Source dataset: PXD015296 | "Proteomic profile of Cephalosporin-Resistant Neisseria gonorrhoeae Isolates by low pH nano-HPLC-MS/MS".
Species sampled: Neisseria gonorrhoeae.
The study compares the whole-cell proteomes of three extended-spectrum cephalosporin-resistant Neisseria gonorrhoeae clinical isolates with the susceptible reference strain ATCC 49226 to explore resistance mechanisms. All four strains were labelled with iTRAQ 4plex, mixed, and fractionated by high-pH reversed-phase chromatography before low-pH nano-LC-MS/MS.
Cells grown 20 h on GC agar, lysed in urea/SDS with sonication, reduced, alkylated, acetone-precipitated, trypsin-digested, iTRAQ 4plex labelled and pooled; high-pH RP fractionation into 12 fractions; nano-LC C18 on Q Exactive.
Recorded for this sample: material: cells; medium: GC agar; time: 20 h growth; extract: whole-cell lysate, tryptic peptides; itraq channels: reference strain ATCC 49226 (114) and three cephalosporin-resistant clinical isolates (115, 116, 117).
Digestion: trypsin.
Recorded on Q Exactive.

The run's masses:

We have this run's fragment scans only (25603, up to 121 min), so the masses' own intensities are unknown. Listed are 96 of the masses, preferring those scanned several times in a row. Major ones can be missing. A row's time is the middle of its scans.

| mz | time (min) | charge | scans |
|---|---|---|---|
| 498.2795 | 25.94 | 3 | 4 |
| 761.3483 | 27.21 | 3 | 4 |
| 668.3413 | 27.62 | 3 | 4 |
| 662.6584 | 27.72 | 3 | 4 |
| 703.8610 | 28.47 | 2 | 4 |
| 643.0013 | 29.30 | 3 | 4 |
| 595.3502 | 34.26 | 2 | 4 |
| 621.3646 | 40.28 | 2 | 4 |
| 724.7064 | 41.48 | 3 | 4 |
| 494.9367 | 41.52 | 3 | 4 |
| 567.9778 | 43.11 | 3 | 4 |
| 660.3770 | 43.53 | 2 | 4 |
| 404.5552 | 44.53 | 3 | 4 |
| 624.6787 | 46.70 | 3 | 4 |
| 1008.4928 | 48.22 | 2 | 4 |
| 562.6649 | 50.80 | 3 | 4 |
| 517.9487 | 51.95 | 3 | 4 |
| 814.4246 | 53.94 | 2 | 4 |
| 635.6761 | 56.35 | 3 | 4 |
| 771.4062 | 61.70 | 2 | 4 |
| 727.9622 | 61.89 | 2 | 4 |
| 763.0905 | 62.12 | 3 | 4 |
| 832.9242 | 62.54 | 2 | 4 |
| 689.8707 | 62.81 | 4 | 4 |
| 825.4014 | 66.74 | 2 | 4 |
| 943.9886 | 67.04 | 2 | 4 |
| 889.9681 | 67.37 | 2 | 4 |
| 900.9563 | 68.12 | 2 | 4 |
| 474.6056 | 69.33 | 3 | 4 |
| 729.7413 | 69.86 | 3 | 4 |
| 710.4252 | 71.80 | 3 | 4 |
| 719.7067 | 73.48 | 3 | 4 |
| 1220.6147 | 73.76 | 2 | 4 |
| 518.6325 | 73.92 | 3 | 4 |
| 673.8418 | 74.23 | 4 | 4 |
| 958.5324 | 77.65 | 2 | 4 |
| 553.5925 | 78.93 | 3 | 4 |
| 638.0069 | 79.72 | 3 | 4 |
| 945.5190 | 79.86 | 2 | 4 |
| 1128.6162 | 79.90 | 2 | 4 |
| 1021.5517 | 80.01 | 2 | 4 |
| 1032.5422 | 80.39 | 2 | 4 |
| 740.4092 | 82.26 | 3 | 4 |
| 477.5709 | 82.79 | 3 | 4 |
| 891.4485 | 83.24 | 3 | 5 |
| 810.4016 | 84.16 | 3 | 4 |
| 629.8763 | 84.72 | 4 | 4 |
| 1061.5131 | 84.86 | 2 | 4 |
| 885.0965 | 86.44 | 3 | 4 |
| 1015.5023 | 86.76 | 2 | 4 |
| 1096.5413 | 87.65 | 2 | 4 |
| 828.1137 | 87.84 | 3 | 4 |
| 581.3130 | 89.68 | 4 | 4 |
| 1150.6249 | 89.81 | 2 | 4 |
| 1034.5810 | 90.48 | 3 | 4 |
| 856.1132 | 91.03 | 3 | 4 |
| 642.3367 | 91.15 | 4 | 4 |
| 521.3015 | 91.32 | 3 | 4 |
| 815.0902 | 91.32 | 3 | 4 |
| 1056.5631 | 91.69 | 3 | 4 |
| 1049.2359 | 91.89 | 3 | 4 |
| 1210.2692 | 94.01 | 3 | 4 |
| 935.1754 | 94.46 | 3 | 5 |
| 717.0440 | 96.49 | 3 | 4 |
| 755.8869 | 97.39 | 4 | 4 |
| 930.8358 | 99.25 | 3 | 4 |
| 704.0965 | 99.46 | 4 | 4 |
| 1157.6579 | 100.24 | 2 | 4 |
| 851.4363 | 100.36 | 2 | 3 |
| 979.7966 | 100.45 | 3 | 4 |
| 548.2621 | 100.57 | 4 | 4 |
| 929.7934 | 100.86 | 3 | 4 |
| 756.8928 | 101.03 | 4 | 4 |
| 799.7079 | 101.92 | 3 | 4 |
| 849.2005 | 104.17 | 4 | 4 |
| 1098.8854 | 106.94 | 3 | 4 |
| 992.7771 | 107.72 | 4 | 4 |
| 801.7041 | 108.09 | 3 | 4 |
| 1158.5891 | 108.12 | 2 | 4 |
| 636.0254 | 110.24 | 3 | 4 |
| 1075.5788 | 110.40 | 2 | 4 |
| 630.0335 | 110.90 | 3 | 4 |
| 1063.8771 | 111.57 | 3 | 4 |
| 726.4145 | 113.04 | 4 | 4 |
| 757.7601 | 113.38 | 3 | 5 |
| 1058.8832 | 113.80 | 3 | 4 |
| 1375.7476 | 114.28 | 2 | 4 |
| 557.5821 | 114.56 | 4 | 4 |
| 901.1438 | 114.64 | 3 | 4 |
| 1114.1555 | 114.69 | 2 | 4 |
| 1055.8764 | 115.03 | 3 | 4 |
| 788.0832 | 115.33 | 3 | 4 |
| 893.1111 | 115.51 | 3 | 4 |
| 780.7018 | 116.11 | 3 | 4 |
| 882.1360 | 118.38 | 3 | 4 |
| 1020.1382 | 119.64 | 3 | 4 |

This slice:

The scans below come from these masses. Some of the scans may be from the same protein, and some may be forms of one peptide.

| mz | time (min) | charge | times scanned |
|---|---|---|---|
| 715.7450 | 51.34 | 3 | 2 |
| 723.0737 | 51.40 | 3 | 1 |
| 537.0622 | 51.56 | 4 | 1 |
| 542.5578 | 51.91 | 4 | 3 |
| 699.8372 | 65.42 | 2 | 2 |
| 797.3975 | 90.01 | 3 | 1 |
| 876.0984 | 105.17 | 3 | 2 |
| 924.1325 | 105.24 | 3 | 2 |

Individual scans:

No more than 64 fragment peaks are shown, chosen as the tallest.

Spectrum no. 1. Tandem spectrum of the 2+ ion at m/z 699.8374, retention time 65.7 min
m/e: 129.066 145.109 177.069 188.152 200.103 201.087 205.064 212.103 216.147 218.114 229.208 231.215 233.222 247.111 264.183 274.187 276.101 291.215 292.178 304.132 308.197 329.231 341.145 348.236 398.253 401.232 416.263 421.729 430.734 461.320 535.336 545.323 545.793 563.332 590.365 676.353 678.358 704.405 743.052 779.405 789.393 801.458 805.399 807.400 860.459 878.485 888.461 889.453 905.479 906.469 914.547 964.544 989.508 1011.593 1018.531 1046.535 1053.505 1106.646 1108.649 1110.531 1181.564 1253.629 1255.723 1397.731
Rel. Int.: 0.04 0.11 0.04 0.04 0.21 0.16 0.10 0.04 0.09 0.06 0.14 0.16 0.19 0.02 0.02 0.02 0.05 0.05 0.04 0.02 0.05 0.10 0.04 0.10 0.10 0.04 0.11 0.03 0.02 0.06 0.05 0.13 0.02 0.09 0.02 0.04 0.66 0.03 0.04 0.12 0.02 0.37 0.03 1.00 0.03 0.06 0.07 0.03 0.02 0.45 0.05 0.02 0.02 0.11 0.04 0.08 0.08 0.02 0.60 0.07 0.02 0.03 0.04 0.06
Sequences that fit:
1. [+144.1021]-ALSFDEVM[+15.9949]GAQA (confidence 0.99)
Source protein: Trigger factor (tig, Q5F915)
Peak assignments:
int. GA 129.066
tag ion 145.109
int. M[+15.9949]G-CO 177.069
a1 188.152
y2-H2O 200.103
y2-NH3 201.087
int. M[+15.9949]G 205.064
b1 216.147
y2 218.114
int. VM[+15.9949] 247.111
int. M[+15.9949]GA 276.101
int. VM[+15.9949]G 304.132
b2 329.231
b3-H2O 398.253
b3 416.263
a4 535.336
b4-H2O 545.323
b4 563.332
b5 678.358
a6 779.405
b6-H2O 789.393
b6 807.400
b7-H2O 888.461
b7 906.469
b8-CH4SO 989.508
b9-CH4SO 1046.535
b8 1053.505
b9 1110.531
b10 1181.564
Probable second peptide in the scan: [+144.1021]-FPPLPNELGK[+144.1021] [z=2] - y1 291.215, y2 348.236, y3 461.320, y4 590.365, y5 704.405, y6 801.458, y7 914.547, y8 1011.593, y9 1108.649

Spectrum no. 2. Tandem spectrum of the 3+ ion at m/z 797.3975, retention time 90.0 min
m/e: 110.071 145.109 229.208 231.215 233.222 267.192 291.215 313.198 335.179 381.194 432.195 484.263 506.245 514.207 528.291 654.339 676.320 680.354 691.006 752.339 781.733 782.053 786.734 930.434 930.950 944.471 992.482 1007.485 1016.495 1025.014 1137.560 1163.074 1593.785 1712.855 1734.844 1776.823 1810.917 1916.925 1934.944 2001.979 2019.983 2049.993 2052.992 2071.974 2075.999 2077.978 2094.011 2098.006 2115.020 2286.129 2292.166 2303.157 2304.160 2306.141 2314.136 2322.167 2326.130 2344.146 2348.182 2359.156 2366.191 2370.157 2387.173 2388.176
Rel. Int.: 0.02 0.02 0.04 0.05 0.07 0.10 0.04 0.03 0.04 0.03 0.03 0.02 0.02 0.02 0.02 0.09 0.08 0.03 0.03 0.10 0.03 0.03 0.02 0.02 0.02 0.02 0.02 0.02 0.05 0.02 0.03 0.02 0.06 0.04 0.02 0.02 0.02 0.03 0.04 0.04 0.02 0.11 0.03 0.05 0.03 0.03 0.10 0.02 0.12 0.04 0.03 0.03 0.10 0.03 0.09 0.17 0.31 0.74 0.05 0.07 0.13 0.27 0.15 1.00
Sequences that fit: no peptide assigned

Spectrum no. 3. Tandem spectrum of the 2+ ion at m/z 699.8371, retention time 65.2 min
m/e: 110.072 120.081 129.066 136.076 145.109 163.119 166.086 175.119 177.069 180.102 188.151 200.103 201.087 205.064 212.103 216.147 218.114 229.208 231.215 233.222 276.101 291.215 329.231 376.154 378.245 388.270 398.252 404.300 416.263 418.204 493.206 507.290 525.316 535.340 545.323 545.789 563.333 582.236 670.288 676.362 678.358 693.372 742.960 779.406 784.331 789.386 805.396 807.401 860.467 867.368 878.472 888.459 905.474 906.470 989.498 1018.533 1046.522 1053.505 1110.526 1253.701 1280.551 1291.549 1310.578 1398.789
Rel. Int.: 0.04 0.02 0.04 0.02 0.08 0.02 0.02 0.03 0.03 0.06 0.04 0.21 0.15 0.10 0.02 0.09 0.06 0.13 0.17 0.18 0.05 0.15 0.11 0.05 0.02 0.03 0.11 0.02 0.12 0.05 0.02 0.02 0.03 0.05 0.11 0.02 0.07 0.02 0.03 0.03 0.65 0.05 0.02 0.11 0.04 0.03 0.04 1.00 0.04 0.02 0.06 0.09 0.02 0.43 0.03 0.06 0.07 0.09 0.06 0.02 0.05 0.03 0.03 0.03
The same precursor as scan 1. The peaks in common include scan 1's b3, b4, b5, b6, b7, b8, b9 and y2.
Sequences that fit:
1. [+144.1021]-ALSFDEVM[+15.9949]GAQA (confidence 0.99)
Source protein: Trigger factor (tig, Q5F915)
Peak assignments:
imm F 120.081
int. GA 129.066
tag ion 145.109
int. M[+15.9949]G-CO 177.069
a1 188.151
y2-H2O 200.103
y2-NH3 201.087
int. M[+15.9949]G 205.064
b1 216.147
y2 218.114
int. M[+15.9949]GA 276.101
b2 329.231
int. EVM[+15.9949] 376.154
a3 388.270
b3-H2O 398.252
b3 416.263
y5 493.206
b4-H2O 545.323
b4 563.333
b5 678.358
a6 779.406
b6-H2O 789.386
b6 807.401
a7 878.472
b7-H2O 888.459
b7 906.470
b9-CH4SO 1046.522
b8 1053.505
b9 1110.526

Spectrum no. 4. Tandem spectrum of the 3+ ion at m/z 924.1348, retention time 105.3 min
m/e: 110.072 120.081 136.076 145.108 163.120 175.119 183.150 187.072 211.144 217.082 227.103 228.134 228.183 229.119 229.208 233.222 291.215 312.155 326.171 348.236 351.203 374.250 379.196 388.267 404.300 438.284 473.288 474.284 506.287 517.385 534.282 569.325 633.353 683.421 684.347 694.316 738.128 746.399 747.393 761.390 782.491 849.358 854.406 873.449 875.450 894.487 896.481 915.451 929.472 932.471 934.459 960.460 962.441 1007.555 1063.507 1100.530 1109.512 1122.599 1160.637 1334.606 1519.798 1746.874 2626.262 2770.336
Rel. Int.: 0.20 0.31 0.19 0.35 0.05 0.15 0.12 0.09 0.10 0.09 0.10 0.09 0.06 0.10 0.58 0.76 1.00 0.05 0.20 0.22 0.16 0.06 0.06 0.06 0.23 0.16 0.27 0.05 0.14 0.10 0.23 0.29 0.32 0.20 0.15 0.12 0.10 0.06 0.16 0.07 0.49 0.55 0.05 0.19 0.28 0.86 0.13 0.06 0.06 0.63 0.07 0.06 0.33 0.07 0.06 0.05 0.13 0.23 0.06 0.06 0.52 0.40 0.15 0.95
Sequences that fit:
1. [+144.1021]-QNFVNQGMTDAANLDLPLDMFK[+144.1021] (confidence 0.99)
Source protein: Trigger factor (tig, Q5F915)
Peak assignments:
imm F 120.081
tag ion 145.108
y1 291.215
int. DLP 326.171
y2 438.284
a3 506.287
b3 534.282
y3 569.325
b4 633.353
y4 684.347
y12²⁺ 746.399
b5 747.393
b6 875.450
y6 894.487
b7-NH3 915.451
b7 932.471
b8 1063.507
y8 1122.599

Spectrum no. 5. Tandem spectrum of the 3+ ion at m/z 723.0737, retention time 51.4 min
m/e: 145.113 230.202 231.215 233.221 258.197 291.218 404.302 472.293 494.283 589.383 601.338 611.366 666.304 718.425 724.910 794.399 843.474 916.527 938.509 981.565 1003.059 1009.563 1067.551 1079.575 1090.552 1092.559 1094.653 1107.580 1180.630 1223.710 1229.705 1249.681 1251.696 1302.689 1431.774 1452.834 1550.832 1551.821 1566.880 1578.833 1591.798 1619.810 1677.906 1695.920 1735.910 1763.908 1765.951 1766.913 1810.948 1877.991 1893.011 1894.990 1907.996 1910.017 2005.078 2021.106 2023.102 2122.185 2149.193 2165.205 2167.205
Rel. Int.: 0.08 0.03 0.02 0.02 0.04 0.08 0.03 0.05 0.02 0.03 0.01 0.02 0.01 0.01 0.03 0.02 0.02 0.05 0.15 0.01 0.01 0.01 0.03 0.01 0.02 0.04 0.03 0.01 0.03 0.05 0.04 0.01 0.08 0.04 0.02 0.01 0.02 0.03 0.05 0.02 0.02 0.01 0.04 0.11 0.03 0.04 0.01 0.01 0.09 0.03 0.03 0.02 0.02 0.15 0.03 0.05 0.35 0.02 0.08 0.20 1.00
Sequences that fit:
1. [+144.1021]-LVDENK[+144.1021]LEPTEGQIK[+144.1021] with a sodium ion in place of a proton (+21.982 Da); the site is not settled (confidence 0.90)
Source protein: Trigger factor (tig, Q5F915)
Peak assignments:
a1 230.202
b1 258.197
y1 291.218
y2 404.302
b3 472.293
y4 589.383
b4 601.338
y5 718.425
y7 916.527
y8 1067.551
y9 1180.630
b8 1251.696
b10-H2O 1431.774
y10 1452.834
a11 1550.832
y11 1566.880
b11 1578.833
y12-H2O 1677.906
y12 1695.920
a13 1735.910
b13 1763.908
y13 1810.948
y14-NH3 1893.011
y14 1910.017
prec 2167.205

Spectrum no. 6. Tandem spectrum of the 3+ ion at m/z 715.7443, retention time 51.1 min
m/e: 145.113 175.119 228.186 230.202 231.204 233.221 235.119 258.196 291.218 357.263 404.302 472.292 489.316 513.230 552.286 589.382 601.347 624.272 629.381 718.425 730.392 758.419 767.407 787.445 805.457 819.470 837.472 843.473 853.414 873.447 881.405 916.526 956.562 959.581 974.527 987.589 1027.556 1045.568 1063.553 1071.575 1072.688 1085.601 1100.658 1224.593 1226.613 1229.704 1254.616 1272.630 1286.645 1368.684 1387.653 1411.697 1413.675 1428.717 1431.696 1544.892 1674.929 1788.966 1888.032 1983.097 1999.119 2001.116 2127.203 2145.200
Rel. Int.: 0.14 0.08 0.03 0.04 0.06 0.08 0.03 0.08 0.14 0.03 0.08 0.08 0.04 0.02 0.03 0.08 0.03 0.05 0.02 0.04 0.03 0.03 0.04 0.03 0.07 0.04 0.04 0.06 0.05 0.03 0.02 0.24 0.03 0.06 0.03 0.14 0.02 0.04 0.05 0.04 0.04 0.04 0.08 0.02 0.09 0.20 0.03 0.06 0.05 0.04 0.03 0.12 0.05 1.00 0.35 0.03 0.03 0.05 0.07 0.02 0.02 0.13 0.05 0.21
Compared with scan 5, this peptide measures about 21.99 Da lighter. The peaks in common include scan 5's b1, b3, y1, y2, y4, y5 and y7. Shifted by that mass: that scan's b8 to 1229.704, y8 to 1045.568, y11 to 1544.892, y13 to 1788.966, y14 to 1888.032.
Sequences that fit:
1. [+144.1021]-LVDENK[+144.1021]LEPTEGQIK[+144.1021] (confidence 0.99)
Source protein: Trigger factor (tig, Q5F915)
Peak assignments:
a1 230.202
b1 258.196
y1 291.218
b2 357.263
y2 404.302
b3 472.292
int. PTEGQ 513.230
y4 589.382
int. ENK[+144.1021]L 629.381
y5 718.425
y6 819.470
y12²⁺ 837.472
y7 916.526
y8-H2O 1027.556
y8 1045.568
b7 1100.658
b8 1229.704
y11 1544.892
y13 1788.966
y14 1888.032

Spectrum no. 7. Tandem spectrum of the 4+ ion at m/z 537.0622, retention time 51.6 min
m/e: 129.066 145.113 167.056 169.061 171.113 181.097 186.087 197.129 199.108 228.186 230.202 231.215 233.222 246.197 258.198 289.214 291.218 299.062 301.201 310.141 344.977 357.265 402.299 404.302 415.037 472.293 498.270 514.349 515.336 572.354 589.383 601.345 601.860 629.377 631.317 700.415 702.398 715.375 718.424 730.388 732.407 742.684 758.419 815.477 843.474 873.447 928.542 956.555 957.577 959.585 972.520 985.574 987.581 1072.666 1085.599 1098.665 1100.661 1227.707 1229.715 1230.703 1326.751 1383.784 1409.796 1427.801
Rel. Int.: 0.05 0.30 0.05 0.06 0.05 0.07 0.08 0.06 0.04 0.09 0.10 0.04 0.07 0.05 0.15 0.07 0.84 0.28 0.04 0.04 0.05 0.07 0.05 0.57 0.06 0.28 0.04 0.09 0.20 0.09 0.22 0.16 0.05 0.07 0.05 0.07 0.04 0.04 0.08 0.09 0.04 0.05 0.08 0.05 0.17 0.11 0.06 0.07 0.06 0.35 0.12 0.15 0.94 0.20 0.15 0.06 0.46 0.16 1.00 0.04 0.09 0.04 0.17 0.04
The same neutral mass as scan 6, in a different charge state and at about the same time. Shared peaks include that scan's b2, b3, b7, b8, y1, y2, y4 and y5.
Sequences that fit:
1. [+144.1021]-LVDENK[+144.1021]LEPTEGQIK[+144.1021] (confidence 0.90)
Source protein: Trigger factor (tig, Q5F915)
Peak assignments:
int. PT-CO 171.113
int. PT-H2O 181.097
int. GQ 186.087
int. PT 199.108
a1 230.202
b1 258.198
y1 291.218
b2 357.265
y2 404.302
b3 472.293
y3-H2O 514.349
y3-NH3 515.336
y4-NH3 572.354
y4 589.383
b4 601.345
int. ENK[+144.1021]L 629.377
int. DENK[+144.1021] 631.317
y5-H2O 700.415
b5 715.375
y5 718.424
a6 959.585
b6 987.581
a7 1072.666
b7 1100.661
b8 1229.715
b9 1326.751
b10-H2O 1409.796
b10 1427.801

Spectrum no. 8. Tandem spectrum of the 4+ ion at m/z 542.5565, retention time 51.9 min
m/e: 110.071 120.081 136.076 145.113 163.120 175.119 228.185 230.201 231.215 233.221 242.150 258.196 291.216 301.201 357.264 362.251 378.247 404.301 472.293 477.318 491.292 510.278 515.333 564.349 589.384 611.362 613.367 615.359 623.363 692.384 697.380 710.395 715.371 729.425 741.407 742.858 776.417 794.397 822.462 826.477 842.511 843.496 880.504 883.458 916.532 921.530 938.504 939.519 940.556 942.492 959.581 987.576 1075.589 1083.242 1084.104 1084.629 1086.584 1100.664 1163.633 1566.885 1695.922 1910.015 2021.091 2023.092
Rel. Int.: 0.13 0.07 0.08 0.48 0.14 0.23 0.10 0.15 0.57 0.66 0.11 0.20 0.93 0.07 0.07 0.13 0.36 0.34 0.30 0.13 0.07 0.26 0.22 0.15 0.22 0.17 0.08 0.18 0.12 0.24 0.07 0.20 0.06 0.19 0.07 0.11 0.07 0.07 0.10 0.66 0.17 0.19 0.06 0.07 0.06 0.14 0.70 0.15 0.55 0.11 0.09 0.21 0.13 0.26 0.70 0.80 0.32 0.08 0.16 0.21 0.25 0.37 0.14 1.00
Same neutral mass as scan 5, in a different charge state. A modification may sit on another residue here, which would move the fragments between the two sites. Recurring here: scan 5's b1, b3, y1, y2, y4, y11, y12 and y14.
Sequences that fit:
1. [+144.1021]-LVDENK[+144.1021]LEPTEGQIK[+144.1021], carrying a sodium ion in place of a proton (+21.982 Da) at an undetermined site (confidence 0.90)
Source protein: Trigger factor (tig, Q5F915)
Peak assignments:
a1 230.201
b1 258.196
y1 291.216
b2 357.264
y2 404.301
b3 472.293
y3-NH3 515.333
y4 589.384
b8²⁺ 615.359
b5 715.371
y7 938.504
a6 959.581
b6 987.576
prec²⁺ 1084.104
b7 1100.664
y11 1566.885
y12 1695.922
y14 1910.015

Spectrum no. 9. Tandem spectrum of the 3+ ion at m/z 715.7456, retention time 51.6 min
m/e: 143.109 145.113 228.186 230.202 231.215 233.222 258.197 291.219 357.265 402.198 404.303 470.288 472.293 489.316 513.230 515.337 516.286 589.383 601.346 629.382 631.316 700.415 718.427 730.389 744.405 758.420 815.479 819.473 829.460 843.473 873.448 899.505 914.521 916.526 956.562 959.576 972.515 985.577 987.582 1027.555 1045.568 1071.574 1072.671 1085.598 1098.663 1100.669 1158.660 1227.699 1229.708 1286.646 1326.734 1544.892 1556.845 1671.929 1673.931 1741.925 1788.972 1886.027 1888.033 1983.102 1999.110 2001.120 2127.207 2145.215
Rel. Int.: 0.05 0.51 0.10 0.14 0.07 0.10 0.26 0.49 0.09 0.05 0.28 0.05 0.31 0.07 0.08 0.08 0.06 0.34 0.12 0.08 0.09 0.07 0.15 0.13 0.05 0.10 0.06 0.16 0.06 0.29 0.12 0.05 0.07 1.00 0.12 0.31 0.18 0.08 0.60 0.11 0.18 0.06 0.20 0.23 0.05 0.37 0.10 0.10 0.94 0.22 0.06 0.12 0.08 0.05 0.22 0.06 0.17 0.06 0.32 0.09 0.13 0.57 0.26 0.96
The same precursor as scan 6. Shared peaks include scan 6's y4, y5, y6, y7, y8, y11, y13 and y14.
Sequences that fit:
1. [+144.1021]-LVDENK[+144.1021]LEPTEGQIK[+144.1021] (confidence 0.99)
Source protein: Trigger factor (tig, Q5F915)
Peak assignments:
a1 230.202
b1 258.197
y1 291.219
b2 357.265
y2 404.303
b3 472.293
y3-NH3 515.337
y4 589.383
b4 601.346
int. ENK[+144.1021]L 629.382
y5-H2O 700.415
y5 718.427
y6 819.473
y7-NH3 899.505
y7 916.526
b6 987.582
y8-H2O 1027.555
y8 1045.568
a7 1072.671
b7 1100.669
y9 1158.660
b8 1229.708
b9 1326.734
y11 1544.892
b11 1556.845
y12 1673.931
b13 1741.925
y13 1788.972
y14 1888.033

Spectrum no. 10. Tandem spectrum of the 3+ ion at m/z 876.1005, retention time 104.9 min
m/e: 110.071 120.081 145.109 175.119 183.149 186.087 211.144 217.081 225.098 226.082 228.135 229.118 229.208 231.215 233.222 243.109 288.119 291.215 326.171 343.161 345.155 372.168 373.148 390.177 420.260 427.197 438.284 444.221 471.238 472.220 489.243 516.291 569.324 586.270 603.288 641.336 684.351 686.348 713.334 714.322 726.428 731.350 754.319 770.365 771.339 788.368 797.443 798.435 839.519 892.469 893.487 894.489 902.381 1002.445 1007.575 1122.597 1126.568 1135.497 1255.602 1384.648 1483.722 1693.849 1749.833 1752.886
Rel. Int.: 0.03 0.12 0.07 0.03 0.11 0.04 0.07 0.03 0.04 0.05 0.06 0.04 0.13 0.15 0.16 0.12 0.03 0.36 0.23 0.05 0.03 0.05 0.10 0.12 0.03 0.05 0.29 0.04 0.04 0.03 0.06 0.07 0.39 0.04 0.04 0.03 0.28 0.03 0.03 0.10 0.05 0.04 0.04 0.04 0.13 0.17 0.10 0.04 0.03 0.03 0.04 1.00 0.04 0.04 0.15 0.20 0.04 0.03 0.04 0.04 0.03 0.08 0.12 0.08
Relative to scan 4, this peptide measures about 144.10 Da lighter. The peaks in common include that scan's y1, y2, y3, y4, y6 and y8. Moved by the same mass: scan 4's b3 to 390.177, b4 to 489.243, b5 to 603.288, b6 to 731.350, b7 to 788.368.
Sequences that fit:
1. QNFVNQGMTDAANLDLPLDMFK[+144.1021] (confidence 0.99)
Source protein: Trigger factor (tig, Q5F915)
Peak assignments:
imm F 120.081
tag ion 145.109
int. LP-CO 183.149
int. QG 186.087
int. LP 211.144
int. TD 217.081
b2-H2O 225.098
b2-NH3 226.082
int. NL 228.135
int. LD 229.118
b2 243.109
int. TDA 288.119
y1 291.215
int. DLP 326.171
int. NLD 343.161
b3-H2O 372.168
b3-NH3 373.148
b3 390.177
y2 438.284
b4-H2O 471.238
b4-NH3 472.220
b4 489.243
y3 569.324
b5 603.288
y4 684.351
b6-H2O 713.334
b6-NH3 714.322
b6 731.350
b7-H2O 770.365
b7-NH3 771.339
b7 788.368
y5 797.443
y6 894.489
b8-NH3 902.381
b9-H2O 1002.445
y7 1007.575
y8 1122.597

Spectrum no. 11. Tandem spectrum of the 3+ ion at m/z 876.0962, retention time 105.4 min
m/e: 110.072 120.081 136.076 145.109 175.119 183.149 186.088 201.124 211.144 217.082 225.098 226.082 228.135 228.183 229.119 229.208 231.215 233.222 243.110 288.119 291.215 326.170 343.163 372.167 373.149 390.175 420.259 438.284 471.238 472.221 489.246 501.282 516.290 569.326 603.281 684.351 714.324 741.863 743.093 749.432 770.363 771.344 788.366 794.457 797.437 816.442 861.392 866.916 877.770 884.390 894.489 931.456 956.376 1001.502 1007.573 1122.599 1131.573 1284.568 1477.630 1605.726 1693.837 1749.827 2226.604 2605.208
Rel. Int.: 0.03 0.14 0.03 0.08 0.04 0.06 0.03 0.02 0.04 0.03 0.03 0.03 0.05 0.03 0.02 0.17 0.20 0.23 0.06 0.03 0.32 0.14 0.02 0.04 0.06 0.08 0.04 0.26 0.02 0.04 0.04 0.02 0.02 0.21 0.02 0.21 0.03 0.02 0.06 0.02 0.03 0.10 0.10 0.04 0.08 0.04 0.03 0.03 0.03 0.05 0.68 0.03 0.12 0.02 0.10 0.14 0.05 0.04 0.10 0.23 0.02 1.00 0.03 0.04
The same precursor as scan 10. The peaks in common include that scan's y1, y2, y3, y4, y5, y6, y7 and y8.
Sequences that fit:
1. QNFVNQGMTDAANLDLPLDMFK[+144.1021] (confidence 0.99)
Source protein: Trigger factor (tig, Q5F915)
Peak assignments:
imm F 120.081
tag ion 145.109
int. LP-CO 183.149
int. QG 186.088
int. LD-CO 201.124
int. LP 211.144
int. TD 217.082
b2-H2O 225.098
b2-NH3 226.082
int. NL 228.135
int. LD 229.119
b2 243.110
int. TDA 288.119
y1 291.215
int. DLP 326.170
int. NLD 343.163
b3-H2O 372.167
b3-NH3 373.149
b3 390.175
y2 438.284
b4-H2O 471.238
b4-NH3 472.221
b4 489.246
y3 569.326
y4 684.351
b6-NH3 714.324
b7-H2O 770.363
b7-NH3 771.344
b7 788.366
y5 797.437
y6 894.489
y7 1007.573
y8 1122.599

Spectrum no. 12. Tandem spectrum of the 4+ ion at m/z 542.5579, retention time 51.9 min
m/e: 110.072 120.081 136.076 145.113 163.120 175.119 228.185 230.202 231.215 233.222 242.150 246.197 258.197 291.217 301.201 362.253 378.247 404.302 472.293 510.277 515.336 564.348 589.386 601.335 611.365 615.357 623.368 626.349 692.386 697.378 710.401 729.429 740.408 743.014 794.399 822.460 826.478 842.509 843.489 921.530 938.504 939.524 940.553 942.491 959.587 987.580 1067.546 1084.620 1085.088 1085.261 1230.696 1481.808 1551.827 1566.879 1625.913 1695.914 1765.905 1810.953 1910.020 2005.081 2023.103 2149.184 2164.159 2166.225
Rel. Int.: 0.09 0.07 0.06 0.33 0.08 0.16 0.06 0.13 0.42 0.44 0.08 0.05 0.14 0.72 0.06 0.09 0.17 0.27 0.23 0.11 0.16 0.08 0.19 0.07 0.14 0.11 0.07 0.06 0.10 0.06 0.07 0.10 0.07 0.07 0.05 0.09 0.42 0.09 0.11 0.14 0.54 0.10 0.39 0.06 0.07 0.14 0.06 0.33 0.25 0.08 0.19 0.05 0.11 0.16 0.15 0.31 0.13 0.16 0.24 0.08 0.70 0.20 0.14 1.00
The same neutral mass as scan 5, at another charge. A modification may sit on another residue here, which would move the fragments between the two sites. Recurring here: that scan's y1, y2, y4, y8, y11, y12, y13 and y14.
Sequences that fit:
1. [+144.1021]-LVDENK[+144.1021]LEPTEGQIK[+144.1021] + a sodium ion in place of a proton (+21.982 Da) (site open) (confidence 0.90)
Source protein: Trigger factor (tig, Q5F915)
Peak assignments:
a1 230.202
b1 258.197
y1 291.217
y2 404.302
b3 472.293
y3-NH3 515.336
y4 589.386
b4 601.335
b8²⁺ 615.357
y5 740.408
y7 938.504
a6 959.587
b6 987.580
y8 1067.546
y11 1566.879
y12 1695.914
y13 1810.953
y14 1910.020

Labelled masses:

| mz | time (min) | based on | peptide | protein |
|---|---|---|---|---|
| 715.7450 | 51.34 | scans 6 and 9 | [+144.1021]-LVDENK[+144.1021]LEPTEGQIK[+144.1021] | tig |
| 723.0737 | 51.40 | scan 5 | [+144.1021]-LVDENK[+144.1021]LEPTEGQIK[+144.1021] plus a sodium ion in place of a proton (+21.982 Da), site not determined | tig |
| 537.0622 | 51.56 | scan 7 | [+144.1021]-LVDENK[+144.1021]LEPTEGQIK[+144.1021] | tig |
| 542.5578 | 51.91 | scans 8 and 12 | [+144.1021]-LVDENK[+144.1021]LEPTEGQIK[+144.1021], carrying a sodium ion in place of a proton (+21.982 Da) at an undetermined site | tig |
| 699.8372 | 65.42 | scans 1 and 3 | [+144.1021]-ALSFDEVM[+15.9949]GAQA | tig |
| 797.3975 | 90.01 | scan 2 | unknown | - |
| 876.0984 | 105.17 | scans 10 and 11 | QNFVNQGMTDAANLDLPLDMFK[+144.1021] | tig |
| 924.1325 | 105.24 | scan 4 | [+144.1021]-QNFVNQGMTDAANLDLPLDMFK[+144.1021] | tig |

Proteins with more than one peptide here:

- Scans 1, 3, 4, 5, 6, 7, 8, 9, 10, 11 and 12: 3 peptides of Trigger factor (tig, Q5F915). These scans cover residues 321-342, 358-372 and 425-436 of its 436 residues.